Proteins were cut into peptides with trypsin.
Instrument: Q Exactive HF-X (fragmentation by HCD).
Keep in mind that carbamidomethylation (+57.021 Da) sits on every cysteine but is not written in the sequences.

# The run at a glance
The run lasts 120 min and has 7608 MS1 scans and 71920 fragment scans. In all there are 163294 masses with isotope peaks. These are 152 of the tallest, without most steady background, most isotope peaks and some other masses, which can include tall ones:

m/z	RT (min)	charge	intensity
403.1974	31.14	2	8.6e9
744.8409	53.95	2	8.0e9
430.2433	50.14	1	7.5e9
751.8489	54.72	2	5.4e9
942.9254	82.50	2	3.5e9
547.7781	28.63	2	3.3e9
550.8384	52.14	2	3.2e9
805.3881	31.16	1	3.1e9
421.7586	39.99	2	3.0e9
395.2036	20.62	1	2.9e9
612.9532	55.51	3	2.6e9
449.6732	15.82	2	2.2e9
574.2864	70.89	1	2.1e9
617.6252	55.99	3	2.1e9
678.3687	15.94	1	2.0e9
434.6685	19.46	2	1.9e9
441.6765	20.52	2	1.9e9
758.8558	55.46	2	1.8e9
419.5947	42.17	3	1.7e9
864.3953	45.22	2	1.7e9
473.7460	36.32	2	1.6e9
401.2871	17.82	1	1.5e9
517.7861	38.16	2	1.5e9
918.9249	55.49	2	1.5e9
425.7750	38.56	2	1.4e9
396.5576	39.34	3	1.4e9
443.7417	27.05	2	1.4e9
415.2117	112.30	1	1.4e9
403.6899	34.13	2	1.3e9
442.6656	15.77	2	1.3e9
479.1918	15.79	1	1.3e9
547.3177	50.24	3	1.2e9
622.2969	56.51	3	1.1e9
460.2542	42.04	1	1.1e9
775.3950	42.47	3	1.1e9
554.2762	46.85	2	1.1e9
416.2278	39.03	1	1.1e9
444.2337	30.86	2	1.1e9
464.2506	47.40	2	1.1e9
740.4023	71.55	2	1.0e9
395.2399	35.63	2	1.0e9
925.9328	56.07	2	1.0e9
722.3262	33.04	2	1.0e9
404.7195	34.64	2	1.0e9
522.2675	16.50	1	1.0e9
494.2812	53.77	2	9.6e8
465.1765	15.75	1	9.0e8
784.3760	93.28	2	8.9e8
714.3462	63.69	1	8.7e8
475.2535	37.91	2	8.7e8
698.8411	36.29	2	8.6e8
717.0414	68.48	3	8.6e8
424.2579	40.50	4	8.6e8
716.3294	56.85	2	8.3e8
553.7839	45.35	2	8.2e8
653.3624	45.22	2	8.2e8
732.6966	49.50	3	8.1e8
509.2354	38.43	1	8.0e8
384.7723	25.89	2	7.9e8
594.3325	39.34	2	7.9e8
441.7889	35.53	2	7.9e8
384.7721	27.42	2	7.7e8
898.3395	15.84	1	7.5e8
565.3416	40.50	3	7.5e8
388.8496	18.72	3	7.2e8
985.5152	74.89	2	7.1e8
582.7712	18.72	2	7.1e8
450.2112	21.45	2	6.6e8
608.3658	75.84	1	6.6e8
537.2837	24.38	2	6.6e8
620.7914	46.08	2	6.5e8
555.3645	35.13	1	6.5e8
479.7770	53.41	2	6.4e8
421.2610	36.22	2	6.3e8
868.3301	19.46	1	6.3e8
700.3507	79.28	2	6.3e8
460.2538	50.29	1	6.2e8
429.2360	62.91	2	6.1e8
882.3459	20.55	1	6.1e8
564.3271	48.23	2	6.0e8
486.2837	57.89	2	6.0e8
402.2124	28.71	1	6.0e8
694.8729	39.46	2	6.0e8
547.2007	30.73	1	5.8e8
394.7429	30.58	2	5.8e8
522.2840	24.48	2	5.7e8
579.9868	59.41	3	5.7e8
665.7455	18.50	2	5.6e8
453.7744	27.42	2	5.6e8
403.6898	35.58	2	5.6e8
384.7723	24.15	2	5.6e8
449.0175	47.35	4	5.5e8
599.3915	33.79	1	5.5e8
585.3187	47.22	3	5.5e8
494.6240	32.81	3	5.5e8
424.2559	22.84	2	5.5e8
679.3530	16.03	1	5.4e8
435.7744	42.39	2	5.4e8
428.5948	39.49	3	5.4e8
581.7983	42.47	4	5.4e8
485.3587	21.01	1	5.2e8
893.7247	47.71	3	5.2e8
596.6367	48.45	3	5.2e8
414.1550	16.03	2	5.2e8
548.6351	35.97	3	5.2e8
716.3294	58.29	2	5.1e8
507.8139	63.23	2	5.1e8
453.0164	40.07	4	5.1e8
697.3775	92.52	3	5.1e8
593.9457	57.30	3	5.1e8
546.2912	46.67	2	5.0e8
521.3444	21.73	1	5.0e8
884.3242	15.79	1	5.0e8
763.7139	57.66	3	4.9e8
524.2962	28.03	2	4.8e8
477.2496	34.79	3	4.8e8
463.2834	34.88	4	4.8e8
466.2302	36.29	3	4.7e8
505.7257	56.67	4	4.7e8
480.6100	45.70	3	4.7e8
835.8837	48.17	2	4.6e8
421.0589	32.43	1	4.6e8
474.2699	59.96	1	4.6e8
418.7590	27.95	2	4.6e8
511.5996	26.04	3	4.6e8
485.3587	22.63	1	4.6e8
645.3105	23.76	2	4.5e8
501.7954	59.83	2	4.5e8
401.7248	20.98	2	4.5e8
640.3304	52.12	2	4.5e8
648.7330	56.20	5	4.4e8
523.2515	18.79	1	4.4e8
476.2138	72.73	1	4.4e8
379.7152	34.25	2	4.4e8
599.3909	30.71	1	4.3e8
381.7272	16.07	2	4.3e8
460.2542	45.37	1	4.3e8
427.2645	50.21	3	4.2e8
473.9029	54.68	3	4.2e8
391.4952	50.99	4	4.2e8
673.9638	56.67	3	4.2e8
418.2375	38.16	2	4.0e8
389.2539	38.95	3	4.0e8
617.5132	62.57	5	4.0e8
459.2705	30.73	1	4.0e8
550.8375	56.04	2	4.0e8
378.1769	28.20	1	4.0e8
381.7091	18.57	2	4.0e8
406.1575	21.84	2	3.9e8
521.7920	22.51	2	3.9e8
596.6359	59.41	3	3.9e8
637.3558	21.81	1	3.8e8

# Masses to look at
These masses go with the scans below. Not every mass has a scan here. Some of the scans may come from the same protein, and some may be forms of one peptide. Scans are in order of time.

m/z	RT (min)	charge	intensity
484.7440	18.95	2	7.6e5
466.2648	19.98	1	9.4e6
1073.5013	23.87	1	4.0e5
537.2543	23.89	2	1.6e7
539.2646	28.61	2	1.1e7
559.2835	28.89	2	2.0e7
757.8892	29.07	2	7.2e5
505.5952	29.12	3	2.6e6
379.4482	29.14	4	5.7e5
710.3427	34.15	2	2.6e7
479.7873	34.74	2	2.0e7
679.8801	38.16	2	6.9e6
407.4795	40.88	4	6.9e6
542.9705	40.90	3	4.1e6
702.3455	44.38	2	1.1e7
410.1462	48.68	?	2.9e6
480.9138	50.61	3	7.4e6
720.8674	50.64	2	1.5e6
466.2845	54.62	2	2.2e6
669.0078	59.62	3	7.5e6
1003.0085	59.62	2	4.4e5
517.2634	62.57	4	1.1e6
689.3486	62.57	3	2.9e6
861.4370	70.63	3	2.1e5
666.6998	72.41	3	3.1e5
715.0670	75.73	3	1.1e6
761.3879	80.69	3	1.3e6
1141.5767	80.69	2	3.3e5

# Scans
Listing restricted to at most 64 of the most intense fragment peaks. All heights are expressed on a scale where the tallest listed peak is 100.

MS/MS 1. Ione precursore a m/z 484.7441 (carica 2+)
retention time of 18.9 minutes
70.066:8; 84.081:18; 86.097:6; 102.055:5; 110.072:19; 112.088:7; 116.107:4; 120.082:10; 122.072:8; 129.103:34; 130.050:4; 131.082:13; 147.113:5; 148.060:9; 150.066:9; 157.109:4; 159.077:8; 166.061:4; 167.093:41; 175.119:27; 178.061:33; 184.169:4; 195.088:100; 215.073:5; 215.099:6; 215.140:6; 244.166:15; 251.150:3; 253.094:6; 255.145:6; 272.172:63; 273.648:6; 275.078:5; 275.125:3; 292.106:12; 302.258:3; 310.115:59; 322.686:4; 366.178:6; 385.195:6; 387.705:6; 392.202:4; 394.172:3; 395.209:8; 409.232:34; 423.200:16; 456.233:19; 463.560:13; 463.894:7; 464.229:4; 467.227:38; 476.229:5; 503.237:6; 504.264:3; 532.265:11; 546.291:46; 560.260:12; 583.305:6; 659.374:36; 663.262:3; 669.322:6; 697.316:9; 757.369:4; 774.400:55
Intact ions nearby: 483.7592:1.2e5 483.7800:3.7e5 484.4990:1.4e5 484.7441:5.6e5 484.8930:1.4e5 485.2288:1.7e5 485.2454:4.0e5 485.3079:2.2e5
Best match: GHDIHHPR 0.99
Fragment matches: 175.119 y1 | 272.172 y2 | 409.232 y3 | 546.291 y4 | 273.648 y4++ | 659.374 y5 | 774.400 y6 | 387.705 y6++ | 456.233 y7++ | 195.088 b2 | 310.115 b3 | 423.200 b4 | 560.260 b5 | 697.316 b6 | 157.109 y1-H2O | 255.145 y2-NH3 | 392.202 y3-NH3 | 757.369 y6-NH3 | 292.106 b3-H2O | 167.093 a2 | 532.265 a5 | 669.322 a6 | 476.229 p-NH3++ | 251.150 int(IH) | 253.094 int(HD) | 275.125 int(HH) | 366.178 int(HDI) | 503.237 int(HDIH) | 70.066 imm(P) | 86.097 imm(L/I) | 110.072 imm(H) | 112.088 imm(R-NH3)

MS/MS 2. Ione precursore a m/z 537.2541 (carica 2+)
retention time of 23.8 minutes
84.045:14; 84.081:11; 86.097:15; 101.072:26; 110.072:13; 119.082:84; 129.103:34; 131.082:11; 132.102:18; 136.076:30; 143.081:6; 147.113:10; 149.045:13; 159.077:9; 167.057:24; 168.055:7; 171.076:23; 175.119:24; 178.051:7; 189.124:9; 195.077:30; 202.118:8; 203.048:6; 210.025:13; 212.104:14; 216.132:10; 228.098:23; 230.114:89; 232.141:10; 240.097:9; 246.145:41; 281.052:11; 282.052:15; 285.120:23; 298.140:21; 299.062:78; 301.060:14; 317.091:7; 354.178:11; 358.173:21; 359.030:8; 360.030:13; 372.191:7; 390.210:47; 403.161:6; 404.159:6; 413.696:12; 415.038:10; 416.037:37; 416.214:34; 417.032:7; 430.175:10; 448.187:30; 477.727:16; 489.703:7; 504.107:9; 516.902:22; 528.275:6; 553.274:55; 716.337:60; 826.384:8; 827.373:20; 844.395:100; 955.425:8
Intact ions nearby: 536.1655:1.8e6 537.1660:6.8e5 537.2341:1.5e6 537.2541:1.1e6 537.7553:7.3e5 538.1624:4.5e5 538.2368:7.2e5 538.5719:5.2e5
Best match: TQQYYGTGR 0.99
Fragment matches: 175.119 y1 | 232.141 y2 | 390.210 y4 | 553.274 y5 | 716.337 y6 | 844.395 y7 | 230.114 b2 | 358.173 b3 | 826.384 y7-H2O | 827.373 y7-NH3 | 413.696 y7-H2O++ | 955.425 y8-NH3 | 477.727 y8-H2O++ | 212.104 b2-H2O | 202.118 a2 | 84.045 imm(Q-NH3) | 101.072 imm(Q) | 136.076 imm(Y)

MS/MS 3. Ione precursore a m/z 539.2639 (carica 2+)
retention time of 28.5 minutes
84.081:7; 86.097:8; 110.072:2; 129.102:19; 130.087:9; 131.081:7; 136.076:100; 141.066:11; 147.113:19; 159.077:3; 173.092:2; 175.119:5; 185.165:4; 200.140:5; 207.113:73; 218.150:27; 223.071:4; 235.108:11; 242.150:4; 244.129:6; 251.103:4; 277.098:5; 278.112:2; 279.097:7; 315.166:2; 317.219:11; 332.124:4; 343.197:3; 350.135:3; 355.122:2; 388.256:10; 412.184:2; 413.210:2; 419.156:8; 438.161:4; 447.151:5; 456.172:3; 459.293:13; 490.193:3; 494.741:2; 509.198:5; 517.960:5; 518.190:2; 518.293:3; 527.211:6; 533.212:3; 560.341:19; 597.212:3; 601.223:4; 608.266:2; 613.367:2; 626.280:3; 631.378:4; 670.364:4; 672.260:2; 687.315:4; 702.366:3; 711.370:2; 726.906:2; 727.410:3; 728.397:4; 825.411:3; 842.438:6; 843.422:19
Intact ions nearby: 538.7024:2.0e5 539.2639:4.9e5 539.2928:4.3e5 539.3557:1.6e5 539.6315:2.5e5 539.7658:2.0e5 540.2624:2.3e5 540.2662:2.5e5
Best match: AYDN(-nh3)ATAAVAK 0.90
Fragment matches: 147.113 y1 | 218.150 y2 | 317.219 y3 | 388.256 y4 | 459.293 y5 | 560.341 y6 | 631.378 y7 | 728.397 y8 | 843.422 y9 | 235.108 b2 | 350.135 b3 | 447.151 b4 | 518.190 b5 | 129.102 y1-H2O | 130.087 y1-NH3 | 200.140 y2-H2O | 613.367 y7-H2O | 711.370 y8-NH3 | 825.411 y9-H2O | 413.210 y9-H2O++ | 494.741 y10-H2O++ | 332.124 b3-H2O | 601.223 b6-H2O | 672.260 b7-H2O | 207.113 a2 | 419.156 a4 | 490.193 a5 | 173.092 int(AT) | 242.150 int(AAV) | 244.129 int(ATA) | 251.103 int(YD-CO) | 279.097 int(YD) | 315.166 int(ATAA) | 343.197 int(TAAV) | 84.081 imm(K-NH3) | 136.076 imm(Y)

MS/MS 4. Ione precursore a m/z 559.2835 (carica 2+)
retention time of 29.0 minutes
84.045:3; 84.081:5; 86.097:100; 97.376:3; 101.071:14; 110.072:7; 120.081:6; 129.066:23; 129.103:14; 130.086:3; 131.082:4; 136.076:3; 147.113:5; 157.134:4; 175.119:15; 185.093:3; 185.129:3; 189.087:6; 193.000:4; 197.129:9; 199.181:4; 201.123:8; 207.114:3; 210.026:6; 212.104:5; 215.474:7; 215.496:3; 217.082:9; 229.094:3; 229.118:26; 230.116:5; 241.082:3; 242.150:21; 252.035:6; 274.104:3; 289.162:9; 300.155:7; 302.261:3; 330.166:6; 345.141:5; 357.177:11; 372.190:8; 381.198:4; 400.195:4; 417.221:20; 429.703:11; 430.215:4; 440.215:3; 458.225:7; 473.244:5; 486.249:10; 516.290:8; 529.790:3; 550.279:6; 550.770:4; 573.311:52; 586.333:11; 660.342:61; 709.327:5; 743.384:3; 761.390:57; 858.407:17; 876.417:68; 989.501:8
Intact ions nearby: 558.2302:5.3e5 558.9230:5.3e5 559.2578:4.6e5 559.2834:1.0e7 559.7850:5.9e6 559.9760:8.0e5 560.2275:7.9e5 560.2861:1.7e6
Best match: GALDTSGVQNR 0.99
Fragment matches: 175.119 y1 | 289.162 y2 | 417.221 y3 | 516.290 y4 | 573.311 y5 | 660.342 y6 | 761.390 y7 | 381.198 y7++ | 876.417 y8 | 989.501 y9 | 129.066 b2 | 242.150 b3 | 357.177 b4 | 458.225 b5 | 400.195 y3-NH3 | 743.384 y7-H2O | 372.190 y7-H2O++ | 858.407 y8-H2O | 429.703 y8-H2O++ | 486.249 y9-H2O++ | 440.215 b5-H2O | 101.071 a2 | 550.279 p-H2O++ | 550.770 p-NH3++ | 157.134 int(AL-CO) | 185.129 int(AL) | 189.087 int(TS) | 201.123 int(LD-CO) | 217.082 int(DT) | 229.118 int(LD) | 300.155 int(ALD) | 330.166 int(LDT) | 84.045 imm(Q-NH3) | 86.097 imm(L/I)

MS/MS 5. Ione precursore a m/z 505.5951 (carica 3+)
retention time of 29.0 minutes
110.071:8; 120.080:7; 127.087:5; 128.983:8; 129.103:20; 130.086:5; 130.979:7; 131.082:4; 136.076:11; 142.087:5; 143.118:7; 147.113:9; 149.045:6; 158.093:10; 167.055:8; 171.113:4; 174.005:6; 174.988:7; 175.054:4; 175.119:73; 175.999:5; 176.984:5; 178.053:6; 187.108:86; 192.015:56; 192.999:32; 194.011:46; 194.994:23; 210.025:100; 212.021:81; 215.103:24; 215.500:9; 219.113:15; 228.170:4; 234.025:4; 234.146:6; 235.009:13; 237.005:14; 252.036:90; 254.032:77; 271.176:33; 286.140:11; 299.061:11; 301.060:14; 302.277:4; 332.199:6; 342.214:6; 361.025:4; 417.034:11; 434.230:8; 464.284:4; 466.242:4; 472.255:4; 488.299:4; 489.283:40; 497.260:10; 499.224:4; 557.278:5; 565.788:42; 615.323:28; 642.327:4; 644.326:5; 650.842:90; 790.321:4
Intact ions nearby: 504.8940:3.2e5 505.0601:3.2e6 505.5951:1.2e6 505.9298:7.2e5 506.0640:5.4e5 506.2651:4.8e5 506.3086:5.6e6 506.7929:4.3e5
Best match: DVAVHREEIYQR 0.99
Fragment matches: 175.119 y1 | 466.242 y3 | 497.260 y7++ | 565.788 y8++ | 615.323 y9++ | 650.842 y10++ | 434.230 y10+++ | 215.103 b2 | 286.140 b3 | 158.093 y1-NH3 | 557.278 y8-NH3++ | 642.327 y10-NH3++ | 187.108 a2 | 110.071 imm(H) | 136.076 imm(Y)

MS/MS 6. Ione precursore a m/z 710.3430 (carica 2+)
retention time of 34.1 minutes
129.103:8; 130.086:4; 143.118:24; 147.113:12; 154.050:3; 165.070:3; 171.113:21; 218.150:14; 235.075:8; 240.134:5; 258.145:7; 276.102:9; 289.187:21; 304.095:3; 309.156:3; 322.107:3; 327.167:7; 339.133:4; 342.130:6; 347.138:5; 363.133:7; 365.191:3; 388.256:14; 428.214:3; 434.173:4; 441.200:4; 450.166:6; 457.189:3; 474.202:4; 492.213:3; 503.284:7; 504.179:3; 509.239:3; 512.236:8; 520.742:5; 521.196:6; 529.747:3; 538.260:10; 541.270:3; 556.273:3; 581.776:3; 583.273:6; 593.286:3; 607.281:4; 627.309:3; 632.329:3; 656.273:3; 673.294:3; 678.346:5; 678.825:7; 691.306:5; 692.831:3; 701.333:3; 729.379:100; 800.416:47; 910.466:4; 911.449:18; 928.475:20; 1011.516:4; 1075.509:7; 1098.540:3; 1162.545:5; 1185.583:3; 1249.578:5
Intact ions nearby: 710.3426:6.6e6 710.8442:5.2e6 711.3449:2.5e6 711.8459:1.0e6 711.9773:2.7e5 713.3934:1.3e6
Best match: GLSSM(ox)QAPEDVAAK 0.99
Fragment matches: 147.113 y1 | 218.150 y2 | 289.187 y3 | 388.256 y4 | 503.284 y5 | 632.329 y6 | 729.379 y7 | 365.191 y7++ | 800.416 y8 | 928.475 y9 | 1075.509 y10 | 538.260 y10++ | 1162.545 y11 | 581.776 y11++ | 1249.578 y12 | 171.113 b2 | 258.145 b3 | 492.213 b5 | 691.306 b7 | 129.103 y1-H2O | 130.086 y1-NH3 | 910.466 y9-H2O | 911.449 y9-NH3 | 1011.516 y10-CH4SO | 529.747 y10-NH3++ | 1098.540 y11-CH4SO | 1185.583 y12-CH4SO | 240.134 b3-H2O | 327.167 b4-H2O | 428.214 b5-CH4SO | 474.202 b5-H2O | 556.273 b6-CH4SO | 627.309 b7-CH4SO | 673.294 b7-H2O | 143.118 a2 | 678.346 p-CH4SO++ | 701.333 p-H2O++ | 235.075 int(SM(ox)) | 276.102 int(M(ox)Q) | 304.095 int(SSM(ox)-H2O) | 322.107 int(SSM(ox)) | 342.130 int(PED) | 347.138 int(M(ox)QA) | 363.133 int(SM(ox)Q) | 434.173 int(SM(ox)QA) | 441.200 int(PEDV) | 450.166 int(SSM(ox)Q) | 512.236 int(PEDVA) | 583.273 int(PEDVAA)

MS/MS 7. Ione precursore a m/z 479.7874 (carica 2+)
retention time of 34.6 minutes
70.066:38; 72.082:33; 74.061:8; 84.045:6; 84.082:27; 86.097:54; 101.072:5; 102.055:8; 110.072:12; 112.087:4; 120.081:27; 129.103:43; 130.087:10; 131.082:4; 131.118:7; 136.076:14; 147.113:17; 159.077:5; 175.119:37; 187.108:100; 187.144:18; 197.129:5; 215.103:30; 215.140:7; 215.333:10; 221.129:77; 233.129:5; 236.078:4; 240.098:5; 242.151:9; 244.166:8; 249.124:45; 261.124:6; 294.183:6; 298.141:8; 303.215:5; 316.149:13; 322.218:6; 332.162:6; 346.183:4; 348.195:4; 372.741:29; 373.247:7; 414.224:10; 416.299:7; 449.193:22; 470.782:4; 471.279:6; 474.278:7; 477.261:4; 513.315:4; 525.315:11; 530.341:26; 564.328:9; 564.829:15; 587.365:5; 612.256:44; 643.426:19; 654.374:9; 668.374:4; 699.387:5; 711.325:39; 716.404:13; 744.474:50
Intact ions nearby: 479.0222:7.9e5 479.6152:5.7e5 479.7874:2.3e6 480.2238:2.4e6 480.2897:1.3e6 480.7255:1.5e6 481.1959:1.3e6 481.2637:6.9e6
Best match: DVTLNIKR 0.99
Fragment matches: 175.119 y1 | 303.215 y2 | 416.299 y3 | 530.341 y4 | 643.426 y5 | 322.218 y5++ | 744.474 y6 | 372.741 y6++ | 215.103 b2 | 316.149 b3 | 513.315 y4-NH3 | 298.141 b3-H2O | 187.108 a2 | 470.782 p-H2O++ | 471.279 p-NH3++ | 72.082 imm(V) | 74.061 imm(T) | 84.082 imm(K-NH3) | 86.097 imm(L/I) | 112.087 imm(R-NH3)

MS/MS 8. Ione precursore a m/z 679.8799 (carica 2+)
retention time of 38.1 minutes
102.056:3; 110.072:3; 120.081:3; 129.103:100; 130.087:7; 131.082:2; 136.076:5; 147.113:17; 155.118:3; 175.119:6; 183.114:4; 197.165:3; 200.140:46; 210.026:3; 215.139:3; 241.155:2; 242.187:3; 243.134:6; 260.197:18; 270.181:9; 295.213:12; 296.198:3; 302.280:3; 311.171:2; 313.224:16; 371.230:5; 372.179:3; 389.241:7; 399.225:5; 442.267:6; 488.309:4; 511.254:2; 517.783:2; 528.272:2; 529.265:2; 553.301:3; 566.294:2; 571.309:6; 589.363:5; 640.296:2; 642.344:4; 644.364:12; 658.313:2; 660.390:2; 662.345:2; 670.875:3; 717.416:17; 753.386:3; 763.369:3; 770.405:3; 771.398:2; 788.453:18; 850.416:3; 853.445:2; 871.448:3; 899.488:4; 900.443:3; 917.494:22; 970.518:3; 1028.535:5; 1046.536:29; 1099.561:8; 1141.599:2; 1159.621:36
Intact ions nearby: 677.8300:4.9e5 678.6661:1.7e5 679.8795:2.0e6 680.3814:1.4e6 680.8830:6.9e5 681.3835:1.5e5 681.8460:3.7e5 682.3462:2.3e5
Best match: SIGIAEADTAVIAK 0.65 or SIGIEAADTAVIAK 0.10
Two adjacent residues could be the other way round.
Fragment matches, taking the likeliest candidate: 147.113 y1 | 717.416 y7 | 788.453 y8 | 917.494 y9 | 371.230 b4 | 442.267 b5 | 571.309 b6 | 642.344 b7 | 1028.535 b11 | 129.103 y1-H2O | 130.087 y1-NH3 | 200.140 y2-H2O | 313.224 y3-H2O | 899.488 y9-H2O | 970.518 y10-H2O | 183.114 b2-H2O | 553.301 b6-H2O | 670.875 p-H2O++ | 102.056 imm(E)

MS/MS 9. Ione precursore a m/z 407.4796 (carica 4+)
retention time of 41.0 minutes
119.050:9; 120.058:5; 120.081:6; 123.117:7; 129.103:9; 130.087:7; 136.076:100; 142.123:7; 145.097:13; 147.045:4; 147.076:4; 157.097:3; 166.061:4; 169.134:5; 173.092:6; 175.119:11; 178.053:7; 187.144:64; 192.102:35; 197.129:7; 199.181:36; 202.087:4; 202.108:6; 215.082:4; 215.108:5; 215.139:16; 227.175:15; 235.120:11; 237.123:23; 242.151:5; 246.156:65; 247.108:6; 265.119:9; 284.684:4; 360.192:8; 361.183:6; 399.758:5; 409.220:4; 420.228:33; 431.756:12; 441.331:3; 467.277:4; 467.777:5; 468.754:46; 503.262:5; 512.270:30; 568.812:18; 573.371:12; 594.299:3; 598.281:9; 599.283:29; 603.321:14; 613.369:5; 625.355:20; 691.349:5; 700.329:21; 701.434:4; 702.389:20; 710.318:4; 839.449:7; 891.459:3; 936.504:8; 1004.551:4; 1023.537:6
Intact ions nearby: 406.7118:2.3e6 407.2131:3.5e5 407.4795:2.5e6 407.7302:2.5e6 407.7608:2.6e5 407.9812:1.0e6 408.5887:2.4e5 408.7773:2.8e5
Best match: YTILISPHVNKDAR 0.99
Fragment matches: 175.119 y1 | 246.156 y2 | 361.183 y3 | 603.321 y5 | 702.389 y6 | 839.449 y7 | 420.228 y7++ | 936.504 y8 | 468.754 y8++ | 1023.537 y9 | 512.270 y9++ | 568.812 y10++ | 625.355 y11++ | 265.119 b2 | 503.262 y9-H2O++ | 247.108 b2-H2O | 360.192 b3-H2O | 237.123 a2 | 187.144 int(TI-CO) | 197.129 int(TI-H2O) | 199.181 int(IL-CO) | 215.139 int(TI) | 227.175 int(IL) | 235.120 int(PH) | 691.349 int(PHVNKD) | 136.076 imm(Y)

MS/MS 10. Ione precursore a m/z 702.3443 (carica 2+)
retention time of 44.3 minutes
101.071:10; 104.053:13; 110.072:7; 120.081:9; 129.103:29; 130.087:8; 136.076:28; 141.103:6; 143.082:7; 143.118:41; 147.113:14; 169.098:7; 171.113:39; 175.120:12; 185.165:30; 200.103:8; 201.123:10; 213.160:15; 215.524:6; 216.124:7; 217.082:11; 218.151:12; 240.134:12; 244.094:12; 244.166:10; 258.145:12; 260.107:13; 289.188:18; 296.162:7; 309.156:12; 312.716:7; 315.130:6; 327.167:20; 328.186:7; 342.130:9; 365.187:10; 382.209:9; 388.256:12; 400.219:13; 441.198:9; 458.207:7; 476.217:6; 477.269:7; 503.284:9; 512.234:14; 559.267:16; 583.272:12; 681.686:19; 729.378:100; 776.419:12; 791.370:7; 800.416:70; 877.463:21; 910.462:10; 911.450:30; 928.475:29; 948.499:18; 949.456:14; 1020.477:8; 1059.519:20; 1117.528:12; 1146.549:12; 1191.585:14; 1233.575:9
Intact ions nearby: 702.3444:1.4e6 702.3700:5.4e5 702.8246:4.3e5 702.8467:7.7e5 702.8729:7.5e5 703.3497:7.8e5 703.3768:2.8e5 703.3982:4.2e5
Compared with scan 6, the neutral mass is about 16.00 Da lighter. The peaks in common include scan 6's y1, y2, y3, y4, y5, y7, y8 and y9. Shifted by that mass: scan 6's b5 to 476.217, y10 to 1059.519, y11 to 1146.549, y12 to 1233.575.
Best match: GLSSMQAPEDVAAK 0.99
Fragment matches: 147.113 y1 | 218.151 y2 | 289.188 y3 | 388.256 y4 | 503.284 y5 | 729.378 y7 | 800.416 y8 | 928.475 y9 | 1059.519 y10 | 1146.549 y11 | 1233.575 y12 | 171.113 b2 | 258.145 b3 | 476.217 b5 | 129.103 y1-H2O | 130.087 y1-NH3 | 201.123 y2-NH3 | 910.462 y9-H2O | 911.450 y9-NH3 | 240.134 b3-H2O | 327.167 b4-H2O | 458.207 b5-H2O | 143.118 a2 | 141.103 int(AP-CO) | 143.082 int(AA) | 169.098 int(AP) | 200.103 int(QA) | 260.107 int(MQ) | 342.130 int(PED) | 441.198 int(PEDV) | 512.234 int(PEDVA) | 583.272 int(PEDVAA) | 101.071 imm(Q) | 104.053 imm(M)

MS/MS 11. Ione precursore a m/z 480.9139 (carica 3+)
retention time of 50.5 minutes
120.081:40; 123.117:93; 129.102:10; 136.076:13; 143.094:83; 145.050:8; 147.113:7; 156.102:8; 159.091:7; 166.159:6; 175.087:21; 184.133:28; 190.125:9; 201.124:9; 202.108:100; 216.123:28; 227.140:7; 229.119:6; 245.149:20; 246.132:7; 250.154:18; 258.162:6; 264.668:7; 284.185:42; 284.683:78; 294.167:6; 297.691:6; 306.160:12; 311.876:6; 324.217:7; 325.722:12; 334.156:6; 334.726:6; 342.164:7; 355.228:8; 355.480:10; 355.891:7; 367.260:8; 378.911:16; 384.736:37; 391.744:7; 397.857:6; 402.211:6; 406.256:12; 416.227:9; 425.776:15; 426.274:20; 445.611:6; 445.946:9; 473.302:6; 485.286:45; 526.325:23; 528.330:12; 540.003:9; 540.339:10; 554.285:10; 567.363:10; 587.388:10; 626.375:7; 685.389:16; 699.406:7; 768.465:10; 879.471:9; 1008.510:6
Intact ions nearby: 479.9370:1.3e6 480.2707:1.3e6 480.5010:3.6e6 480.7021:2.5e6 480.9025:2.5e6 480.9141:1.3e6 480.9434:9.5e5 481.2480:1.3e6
Best match: FWVESENRFVK 0.90
Fragment matches: 147.113 y1 | 879.471 y7 | 1008.510 y8 | 554.285 y9++ | 334.156 b2 | 129.102 y1-H2O | 306.160 a2 | 120.081 imm(F) | 159.091 imm(W)

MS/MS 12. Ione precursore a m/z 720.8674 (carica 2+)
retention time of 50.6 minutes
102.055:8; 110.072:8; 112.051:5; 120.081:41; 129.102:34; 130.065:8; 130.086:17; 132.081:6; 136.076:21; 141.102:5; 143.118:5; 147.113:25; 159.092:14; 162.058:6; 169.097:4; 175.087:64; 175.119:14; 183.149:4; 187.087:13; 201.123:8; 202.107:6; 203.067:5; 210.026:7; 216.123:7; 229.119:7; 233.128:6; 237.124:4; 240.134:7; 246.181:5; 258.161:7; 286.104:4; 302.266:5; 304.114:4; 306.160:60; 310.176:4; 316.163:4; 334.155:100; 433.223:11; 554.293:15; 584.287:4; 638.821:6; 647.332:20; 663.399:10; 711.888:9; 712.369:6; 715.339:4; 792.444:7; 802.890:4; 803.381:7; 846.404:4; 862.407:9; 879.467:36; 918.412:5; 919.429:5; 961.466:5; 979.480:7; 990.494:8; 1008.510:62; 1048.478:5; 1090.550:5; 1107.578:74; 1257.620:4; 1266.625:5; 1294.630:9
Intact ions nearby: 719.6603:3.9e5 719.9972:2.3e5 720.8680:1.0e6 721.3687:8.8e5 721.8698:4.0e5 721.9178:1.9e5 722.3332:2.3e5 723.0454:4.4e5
The same neutral mass as scan 11, at another charge and at about the same time. Shared peaks include scan 11's b2, y1, y7, y8 and y9++.
Best match: FWVESENRFVK 0.99
Fragment matches: 147.113 y1 | 246.181 y2 | 663.399 y5 | 879.467 y7 | 1008.510 y8 | 1107.578 y9 | 554.293 y9++ | 647.332 y10++ | 334.155 b2 | 433.223 b3 | 1048.478 b8 | 1294.630 b10 | 129.102 y1-H2O | 130.086 y1-NH3 | 990.494 y8-H2O | 1090.550 y9-NH3 | 306.160 a2 | 1266.625 a10 | 201.123 int(VE-CO) | 229.119 int(VE) | 102.055 imm(E) | 120.081 imm(F) | 159.092 imm(W)

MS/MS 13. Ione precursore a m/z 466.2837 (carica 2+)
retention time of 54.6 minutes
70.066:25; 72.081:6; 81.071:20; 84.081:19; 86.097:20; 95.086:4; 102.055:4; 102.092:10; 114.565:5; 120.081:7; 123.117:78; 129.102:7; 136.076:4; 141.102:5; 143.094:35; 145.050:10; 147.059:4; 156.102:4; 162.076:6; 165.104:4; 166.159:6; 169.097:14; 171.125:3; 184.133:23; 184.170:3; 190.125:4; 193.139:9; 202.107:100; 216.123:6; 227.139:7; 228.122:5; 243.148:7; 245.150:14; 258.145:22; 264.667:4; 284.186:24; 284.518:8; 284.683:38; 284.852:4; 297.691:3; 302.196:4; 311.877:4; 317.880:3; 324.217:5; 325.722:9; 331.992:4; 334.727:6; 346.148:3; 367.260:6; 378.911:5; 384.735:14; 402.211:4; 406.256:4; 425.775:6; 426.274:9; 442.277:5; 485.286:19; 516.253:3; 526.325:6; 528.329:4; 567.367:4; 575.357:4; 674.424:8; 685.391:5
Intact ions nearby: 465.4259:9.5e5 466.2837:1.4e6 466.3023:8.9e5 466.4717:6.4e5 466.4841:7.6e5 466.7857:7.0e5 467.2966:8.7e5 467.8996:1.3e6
Best match: KFVSIVPAA 0.85
Fragment matches: 258.145 y3 | 575.357 b5 | 674.424 b6 | 70.066 imm(P) | 72.081 imm(V) | 84.081 imm(K-NH3) | 86.097 imm(L/I) | 120.081 imm(F)

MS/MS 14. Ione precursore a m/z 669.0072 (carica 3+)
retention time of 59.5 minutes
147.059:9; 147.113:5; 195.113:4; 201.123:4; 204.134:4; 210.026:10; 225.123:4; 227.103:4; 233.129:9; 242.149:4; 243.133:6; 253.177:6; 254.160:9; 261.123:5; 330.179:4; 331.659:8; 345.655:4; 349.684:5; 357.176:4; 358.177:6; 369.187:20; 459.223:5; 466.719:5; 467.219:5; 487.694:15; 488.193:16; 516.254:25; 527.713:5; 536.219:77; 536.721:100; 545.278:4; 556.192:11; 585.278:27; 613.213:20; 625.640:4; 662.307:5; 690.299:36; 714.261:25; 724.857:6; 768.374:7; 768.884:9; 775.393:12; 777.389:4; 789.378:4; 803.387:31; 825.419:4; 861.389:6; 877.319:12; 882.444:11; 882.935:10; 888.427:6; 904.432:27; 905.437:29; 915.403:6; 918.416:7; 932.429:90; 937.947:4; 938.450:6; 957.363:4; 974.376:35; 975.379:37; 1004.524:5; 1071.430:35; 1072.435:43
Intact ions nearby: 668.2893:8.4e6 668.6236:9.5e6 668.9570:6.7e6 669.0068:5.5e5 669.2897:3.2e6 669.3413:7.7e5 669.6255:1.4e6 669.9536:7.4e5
Best match: IQDLSSDELDTLRSEVGK 0.90
Fragment matches: 147.113 y1 | 204.134 y2 | 1004.524 y9 | 724.857 y13++ | 768.374 y14++ | 882.444 y16++ | 242.149 b2 | 357.176 b3 | 937.947 y17-NH3++ | 225.123 b2-NH3 | 938.450 y17-NH3++ isotope

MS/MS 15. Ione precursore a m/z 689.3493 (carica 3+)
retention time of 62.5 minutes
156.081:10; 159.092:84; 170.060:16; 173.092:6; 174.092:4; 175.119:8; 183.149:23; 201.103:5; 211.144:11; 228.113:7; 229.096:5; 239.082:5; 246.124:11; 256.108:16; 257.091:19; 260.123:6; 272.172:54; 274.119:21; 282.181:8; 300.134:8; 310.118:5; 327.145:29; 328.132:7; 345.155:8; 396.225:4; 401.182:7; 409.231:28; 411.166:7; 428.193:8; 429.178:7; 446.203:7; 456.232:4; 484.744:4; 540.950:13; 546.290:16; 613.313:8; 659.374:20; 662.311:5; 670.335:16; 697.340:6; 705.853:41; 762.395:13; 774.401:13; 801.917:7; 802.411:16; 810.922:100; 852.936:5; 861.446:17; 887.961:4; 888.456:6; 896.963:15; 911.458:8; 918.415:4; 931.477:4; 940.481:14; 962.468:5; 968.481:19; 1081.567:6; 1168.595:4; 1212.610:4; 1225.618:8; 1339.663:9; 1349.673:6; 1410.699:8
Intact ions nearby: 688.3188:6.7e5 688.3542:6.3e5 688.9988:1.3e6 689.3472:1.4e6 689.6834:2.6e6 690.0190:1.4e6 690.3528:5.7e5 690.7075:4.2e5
Relative to scan 1, the neutral mass is about 1097.55 Da heavier. Shared peaks include that scan's y1, y2, y3, y4, y5, y6 and y7++.
Best match: WSATPIANGSLGHDIHHPR 0.99
Fragment matches: 175.119 y1 | 272.172 y2 | 409.231 y3 | 546.290 y4 | 659.374 y5 | 774.401 y6 | 911.458 y7 | 456.232 y7++ | 968.481 y8 | 484.744 y8++ | 1081.567 y9 | 1168.595 y10 | 1225.618 y11 | 613.313 y11++ | 1339.663 y12 | 670.335 y12++ | 1410.699 y13 | 705.853 y13++ | 762.395 y14++ | 810.922 y15++ | 861.446 y16++ | 896.963 y17++ | 940.481 y18++ | 274.119 b2 | 345.155 b3 | 446.203 b4 | 697.340 y13-NH3++ | 801.917 y15-H2O++ | 802.411 y15-NH3++ | 852.936 y16-NH3++ | 887.961 y17-H2O++ | 888.456 y17-NH3++ | 931.477 y18-H2O++ | 256.108 b2-H2O | 327.145 b3-H2O | 428.193 b4-H2O | 246.124 a2 | 173.092 int(AT) | 183.149 int(PI-CO) | 211.144 int(PI) | 260.123 int(SAT) | 282.181 int(PIA) | 310.118 int(GHD) | 396.225 int(PIAN) | 159.092 imm(W)

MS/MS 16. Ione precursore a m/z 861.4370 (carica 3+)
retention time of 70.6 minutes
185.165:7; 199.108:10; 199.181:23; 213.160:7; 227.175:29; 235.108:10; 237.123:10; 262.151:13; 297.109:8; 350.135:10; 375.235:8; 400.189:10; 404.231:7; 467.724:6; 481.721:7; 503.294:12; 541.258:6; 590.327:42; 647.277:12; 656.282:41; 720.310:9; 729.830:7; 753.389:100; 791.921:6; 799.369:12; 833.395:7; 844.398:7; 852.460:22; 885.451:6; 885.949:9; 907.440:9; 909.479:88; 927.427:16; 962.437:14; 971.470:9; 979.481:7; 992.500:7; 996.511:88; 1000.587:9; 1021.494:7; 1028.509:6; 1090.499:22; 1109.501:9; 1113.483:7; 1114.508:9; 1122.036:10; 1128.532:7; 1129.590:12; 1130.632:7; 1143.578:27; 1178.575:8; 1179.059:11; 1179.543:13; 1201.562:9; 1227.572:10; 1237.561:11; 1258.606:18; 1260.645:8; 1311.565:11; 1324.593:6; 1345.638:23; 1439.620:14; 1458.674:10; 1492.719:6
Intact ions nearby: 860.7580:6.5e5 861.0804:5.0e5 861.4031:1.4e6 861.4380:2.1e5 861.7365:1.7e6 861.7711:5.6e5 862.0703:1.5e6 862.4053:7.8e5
Best match: ILISDVQGNAISWSSAGTMGFKGSR 0.55
Fragment matches: 262.151 y2 | 1458.674 y14 | 729.830 y14++ | 907.440 y18++ | 971.470 y19++ | 1122.036 y22++ | 1178.575 y23++ | 227.175 b2 | 541.258 y11-NH3++ | 199.181 a2

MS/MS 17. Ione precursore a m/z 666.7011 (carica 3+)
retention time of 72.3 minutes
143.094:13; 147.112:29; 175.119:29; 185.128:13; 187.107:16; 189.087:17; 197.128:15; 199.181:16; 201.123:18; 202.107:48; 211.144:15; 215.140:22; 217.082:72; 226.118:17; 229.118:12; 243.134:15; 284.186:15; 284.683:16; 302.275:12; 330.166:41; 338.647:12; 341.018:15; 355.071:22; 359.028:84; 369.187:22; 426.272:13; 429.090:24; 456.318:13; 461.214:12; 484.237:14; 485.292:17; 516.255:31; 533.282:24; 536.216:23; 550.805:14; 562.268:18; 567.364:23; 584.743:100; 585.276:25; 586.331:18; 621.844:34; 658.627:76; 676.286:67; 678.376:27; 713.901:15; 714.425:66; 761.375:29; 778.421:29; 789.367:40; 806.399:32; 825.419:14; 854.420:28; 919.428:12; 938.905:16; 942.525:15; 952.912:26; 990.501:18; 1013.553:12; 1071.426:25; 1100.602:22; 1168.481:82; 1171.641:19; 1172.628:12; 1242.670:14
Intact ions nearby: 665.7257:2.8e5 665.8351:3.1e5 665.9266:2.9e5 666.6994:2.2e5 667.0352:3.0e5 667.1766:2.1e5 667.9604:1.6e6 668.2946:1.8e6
Best match: SELIEAIAASADIPKAAATR 0.99
Fragment matches: 175.119 y1 | 714.425 y7 | 942.525 y9 | 1100.602 y11 | 550.805 y11++ | 1171.641 y12 | 586.331 y12++ | 1242.670 y13 | 621.844 y13++ | 678.376 y14++ | 713.901 y15++ | 778.421 y16++ | 217.082 b2 | 330.166 b3 | 189.087 a2

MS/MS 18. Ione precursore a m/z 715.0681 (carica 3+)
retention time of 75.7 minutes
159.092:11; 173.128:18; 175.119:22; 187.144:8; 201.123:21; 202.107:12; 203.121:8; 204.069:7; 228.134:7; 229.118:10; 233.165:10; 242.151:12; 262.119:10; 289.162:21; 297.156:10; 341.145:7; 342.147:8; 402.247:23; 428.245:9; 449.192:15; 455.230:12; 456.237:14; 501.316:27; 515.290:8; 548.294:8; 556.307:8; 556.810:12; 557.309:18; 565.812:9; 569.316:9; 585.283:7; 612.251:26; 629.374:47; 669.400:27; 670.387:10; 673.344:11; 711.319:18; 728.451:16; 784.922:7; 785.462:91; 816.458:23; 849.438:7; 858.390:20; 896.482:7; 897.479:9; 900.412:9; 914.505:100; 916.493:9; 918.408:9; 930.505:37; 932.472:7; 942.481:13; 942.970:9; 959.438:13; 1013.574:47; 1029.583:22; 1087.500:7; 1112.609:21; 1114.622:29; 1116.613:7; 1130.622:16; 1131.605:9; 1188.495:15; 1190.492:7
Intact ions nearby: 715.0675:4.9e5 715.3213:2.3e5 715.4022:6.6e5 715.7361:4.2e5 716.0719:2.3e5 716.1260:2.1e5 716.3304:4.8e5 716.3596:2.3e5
Best match: KAVEQLFNVTVEGVQVLNR 0.99
Fragment matches: 175.119 y1 | 289.162 y2 | 402.247 y3 | 501.316 y4 | 629.374 y5 | 785.462 y7 | 914.505 y8 | 1013.574 y9 | 1114.622 y10 | 556.307 b5 | 669.400 b6 | 816.458 b7 | 930.505 b8 | 1029.583 b9 | 515.290 b9++ | 1130.622 b10 | 565.812 b10++ | 897.479 y8-NH3 | 1112.609 b10-H2O | 556.810 b10-H2O++ | 173.128 int(VT-CO) | 201.123 int(VT) | 228.134 int(VQ) | 229.118 int(VE) | 242.151 int(QL) | 262.119 int(FN)

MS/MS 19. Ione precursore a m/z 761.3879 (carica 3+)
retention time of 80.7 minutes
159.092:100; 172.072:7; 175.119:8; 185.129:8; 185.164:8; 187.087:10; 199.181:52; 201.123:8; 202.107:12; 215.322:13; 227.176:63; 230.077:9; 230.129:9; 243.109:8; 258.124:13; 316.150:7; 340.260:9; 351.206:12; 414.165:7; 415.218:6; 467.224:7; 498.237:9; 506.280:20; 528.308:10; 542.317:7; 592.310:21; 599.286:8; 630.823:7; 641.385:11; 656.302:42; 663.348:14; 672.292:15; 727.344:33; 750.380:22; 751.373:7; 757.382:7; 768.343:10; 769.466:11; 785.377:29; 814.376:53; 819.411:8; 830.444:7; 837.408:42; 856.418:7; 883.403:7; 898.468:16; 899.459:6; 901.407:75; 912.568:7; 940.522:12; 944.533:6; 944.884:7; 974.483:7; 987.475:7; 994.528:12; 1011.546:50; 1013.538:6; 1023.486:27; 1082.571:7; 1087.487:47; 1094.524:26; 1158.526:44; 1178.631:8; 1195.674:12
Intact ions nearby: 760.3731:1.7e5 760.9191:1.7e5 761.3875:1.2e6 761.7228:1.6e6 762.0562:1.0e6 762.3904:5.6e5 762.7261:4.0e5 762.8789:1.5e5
Best match: ILISDVQGNAISWSSAGTMGFK 0.90
Fragment matches: 351.206 y3 | 1158.526 y11 | 227.176 b2 | 340.260 b3 | 542.317 b5 | 641.385 b6 | 940.522 b9 | 1011.546 b10 | 994.528 b10-NH3 | 199.181 a2 | 243.109 int(GNA) | 316.150 int(ISD) | 415.218 int(ISDV) | 159.092 imm(W)

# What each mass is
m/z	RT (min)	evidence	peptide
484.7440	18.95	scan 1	GHDIHHPR
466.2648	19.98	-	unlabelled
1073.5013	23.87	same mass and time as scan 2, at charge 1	TQQYYGTGR
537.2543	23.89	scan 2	TQQYYGTGR
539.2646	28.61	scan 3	AYDN(-nh3)ATAAVAK
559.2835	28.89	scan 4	GALDTSGVQNR
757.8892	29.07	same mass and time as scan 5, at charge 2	DVAVHREEIYQR
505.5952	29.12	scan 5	DVAVHREEIYQR
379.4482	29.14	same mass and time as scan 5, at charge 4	DVAVHREEIYQR
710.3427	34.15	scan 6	GLSSM(ox)QAPEDVAAK
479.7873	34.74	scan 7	DVTLNIKR
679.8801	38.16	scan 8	SIGIAEADTAVIAK (uncertain)
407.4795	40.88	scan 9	YTILISPHVNKDAR
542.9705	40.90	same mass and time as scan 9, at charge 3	YTILISPHVNKDAR
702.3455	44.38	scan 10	GLSSMQAPEDVAAK
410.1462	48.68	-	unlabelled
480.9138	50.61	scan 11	FWVESENRFVK
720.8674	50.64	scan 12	FWVESENRFVK
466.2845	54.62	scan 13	KFVSIVPAA
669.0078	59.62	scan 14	IQDLSSDELDTLRSEVGK
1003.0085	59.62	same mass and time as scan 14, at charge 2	IQDLSSDELDTLRSEVGK
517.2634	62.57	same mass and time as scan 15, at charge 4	WSATPIANGSLGHDIHHPR
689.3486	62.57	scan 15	WSATPIANGSLGHDIHHPR
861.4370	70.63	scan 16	ILISDVQGNAISWSSAGTMGFKGSR (uncertain)
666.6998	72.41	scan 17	SELIEAIAASADIPKAAATR
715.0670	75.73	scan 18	KAVEQLFNVTVEGVQVLNR
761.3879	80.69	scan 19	ILISDVQGNAISWSSAGTMGFK
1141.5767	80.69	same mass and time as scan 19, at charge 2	ILISDVQGNAISWSSAGTMGFK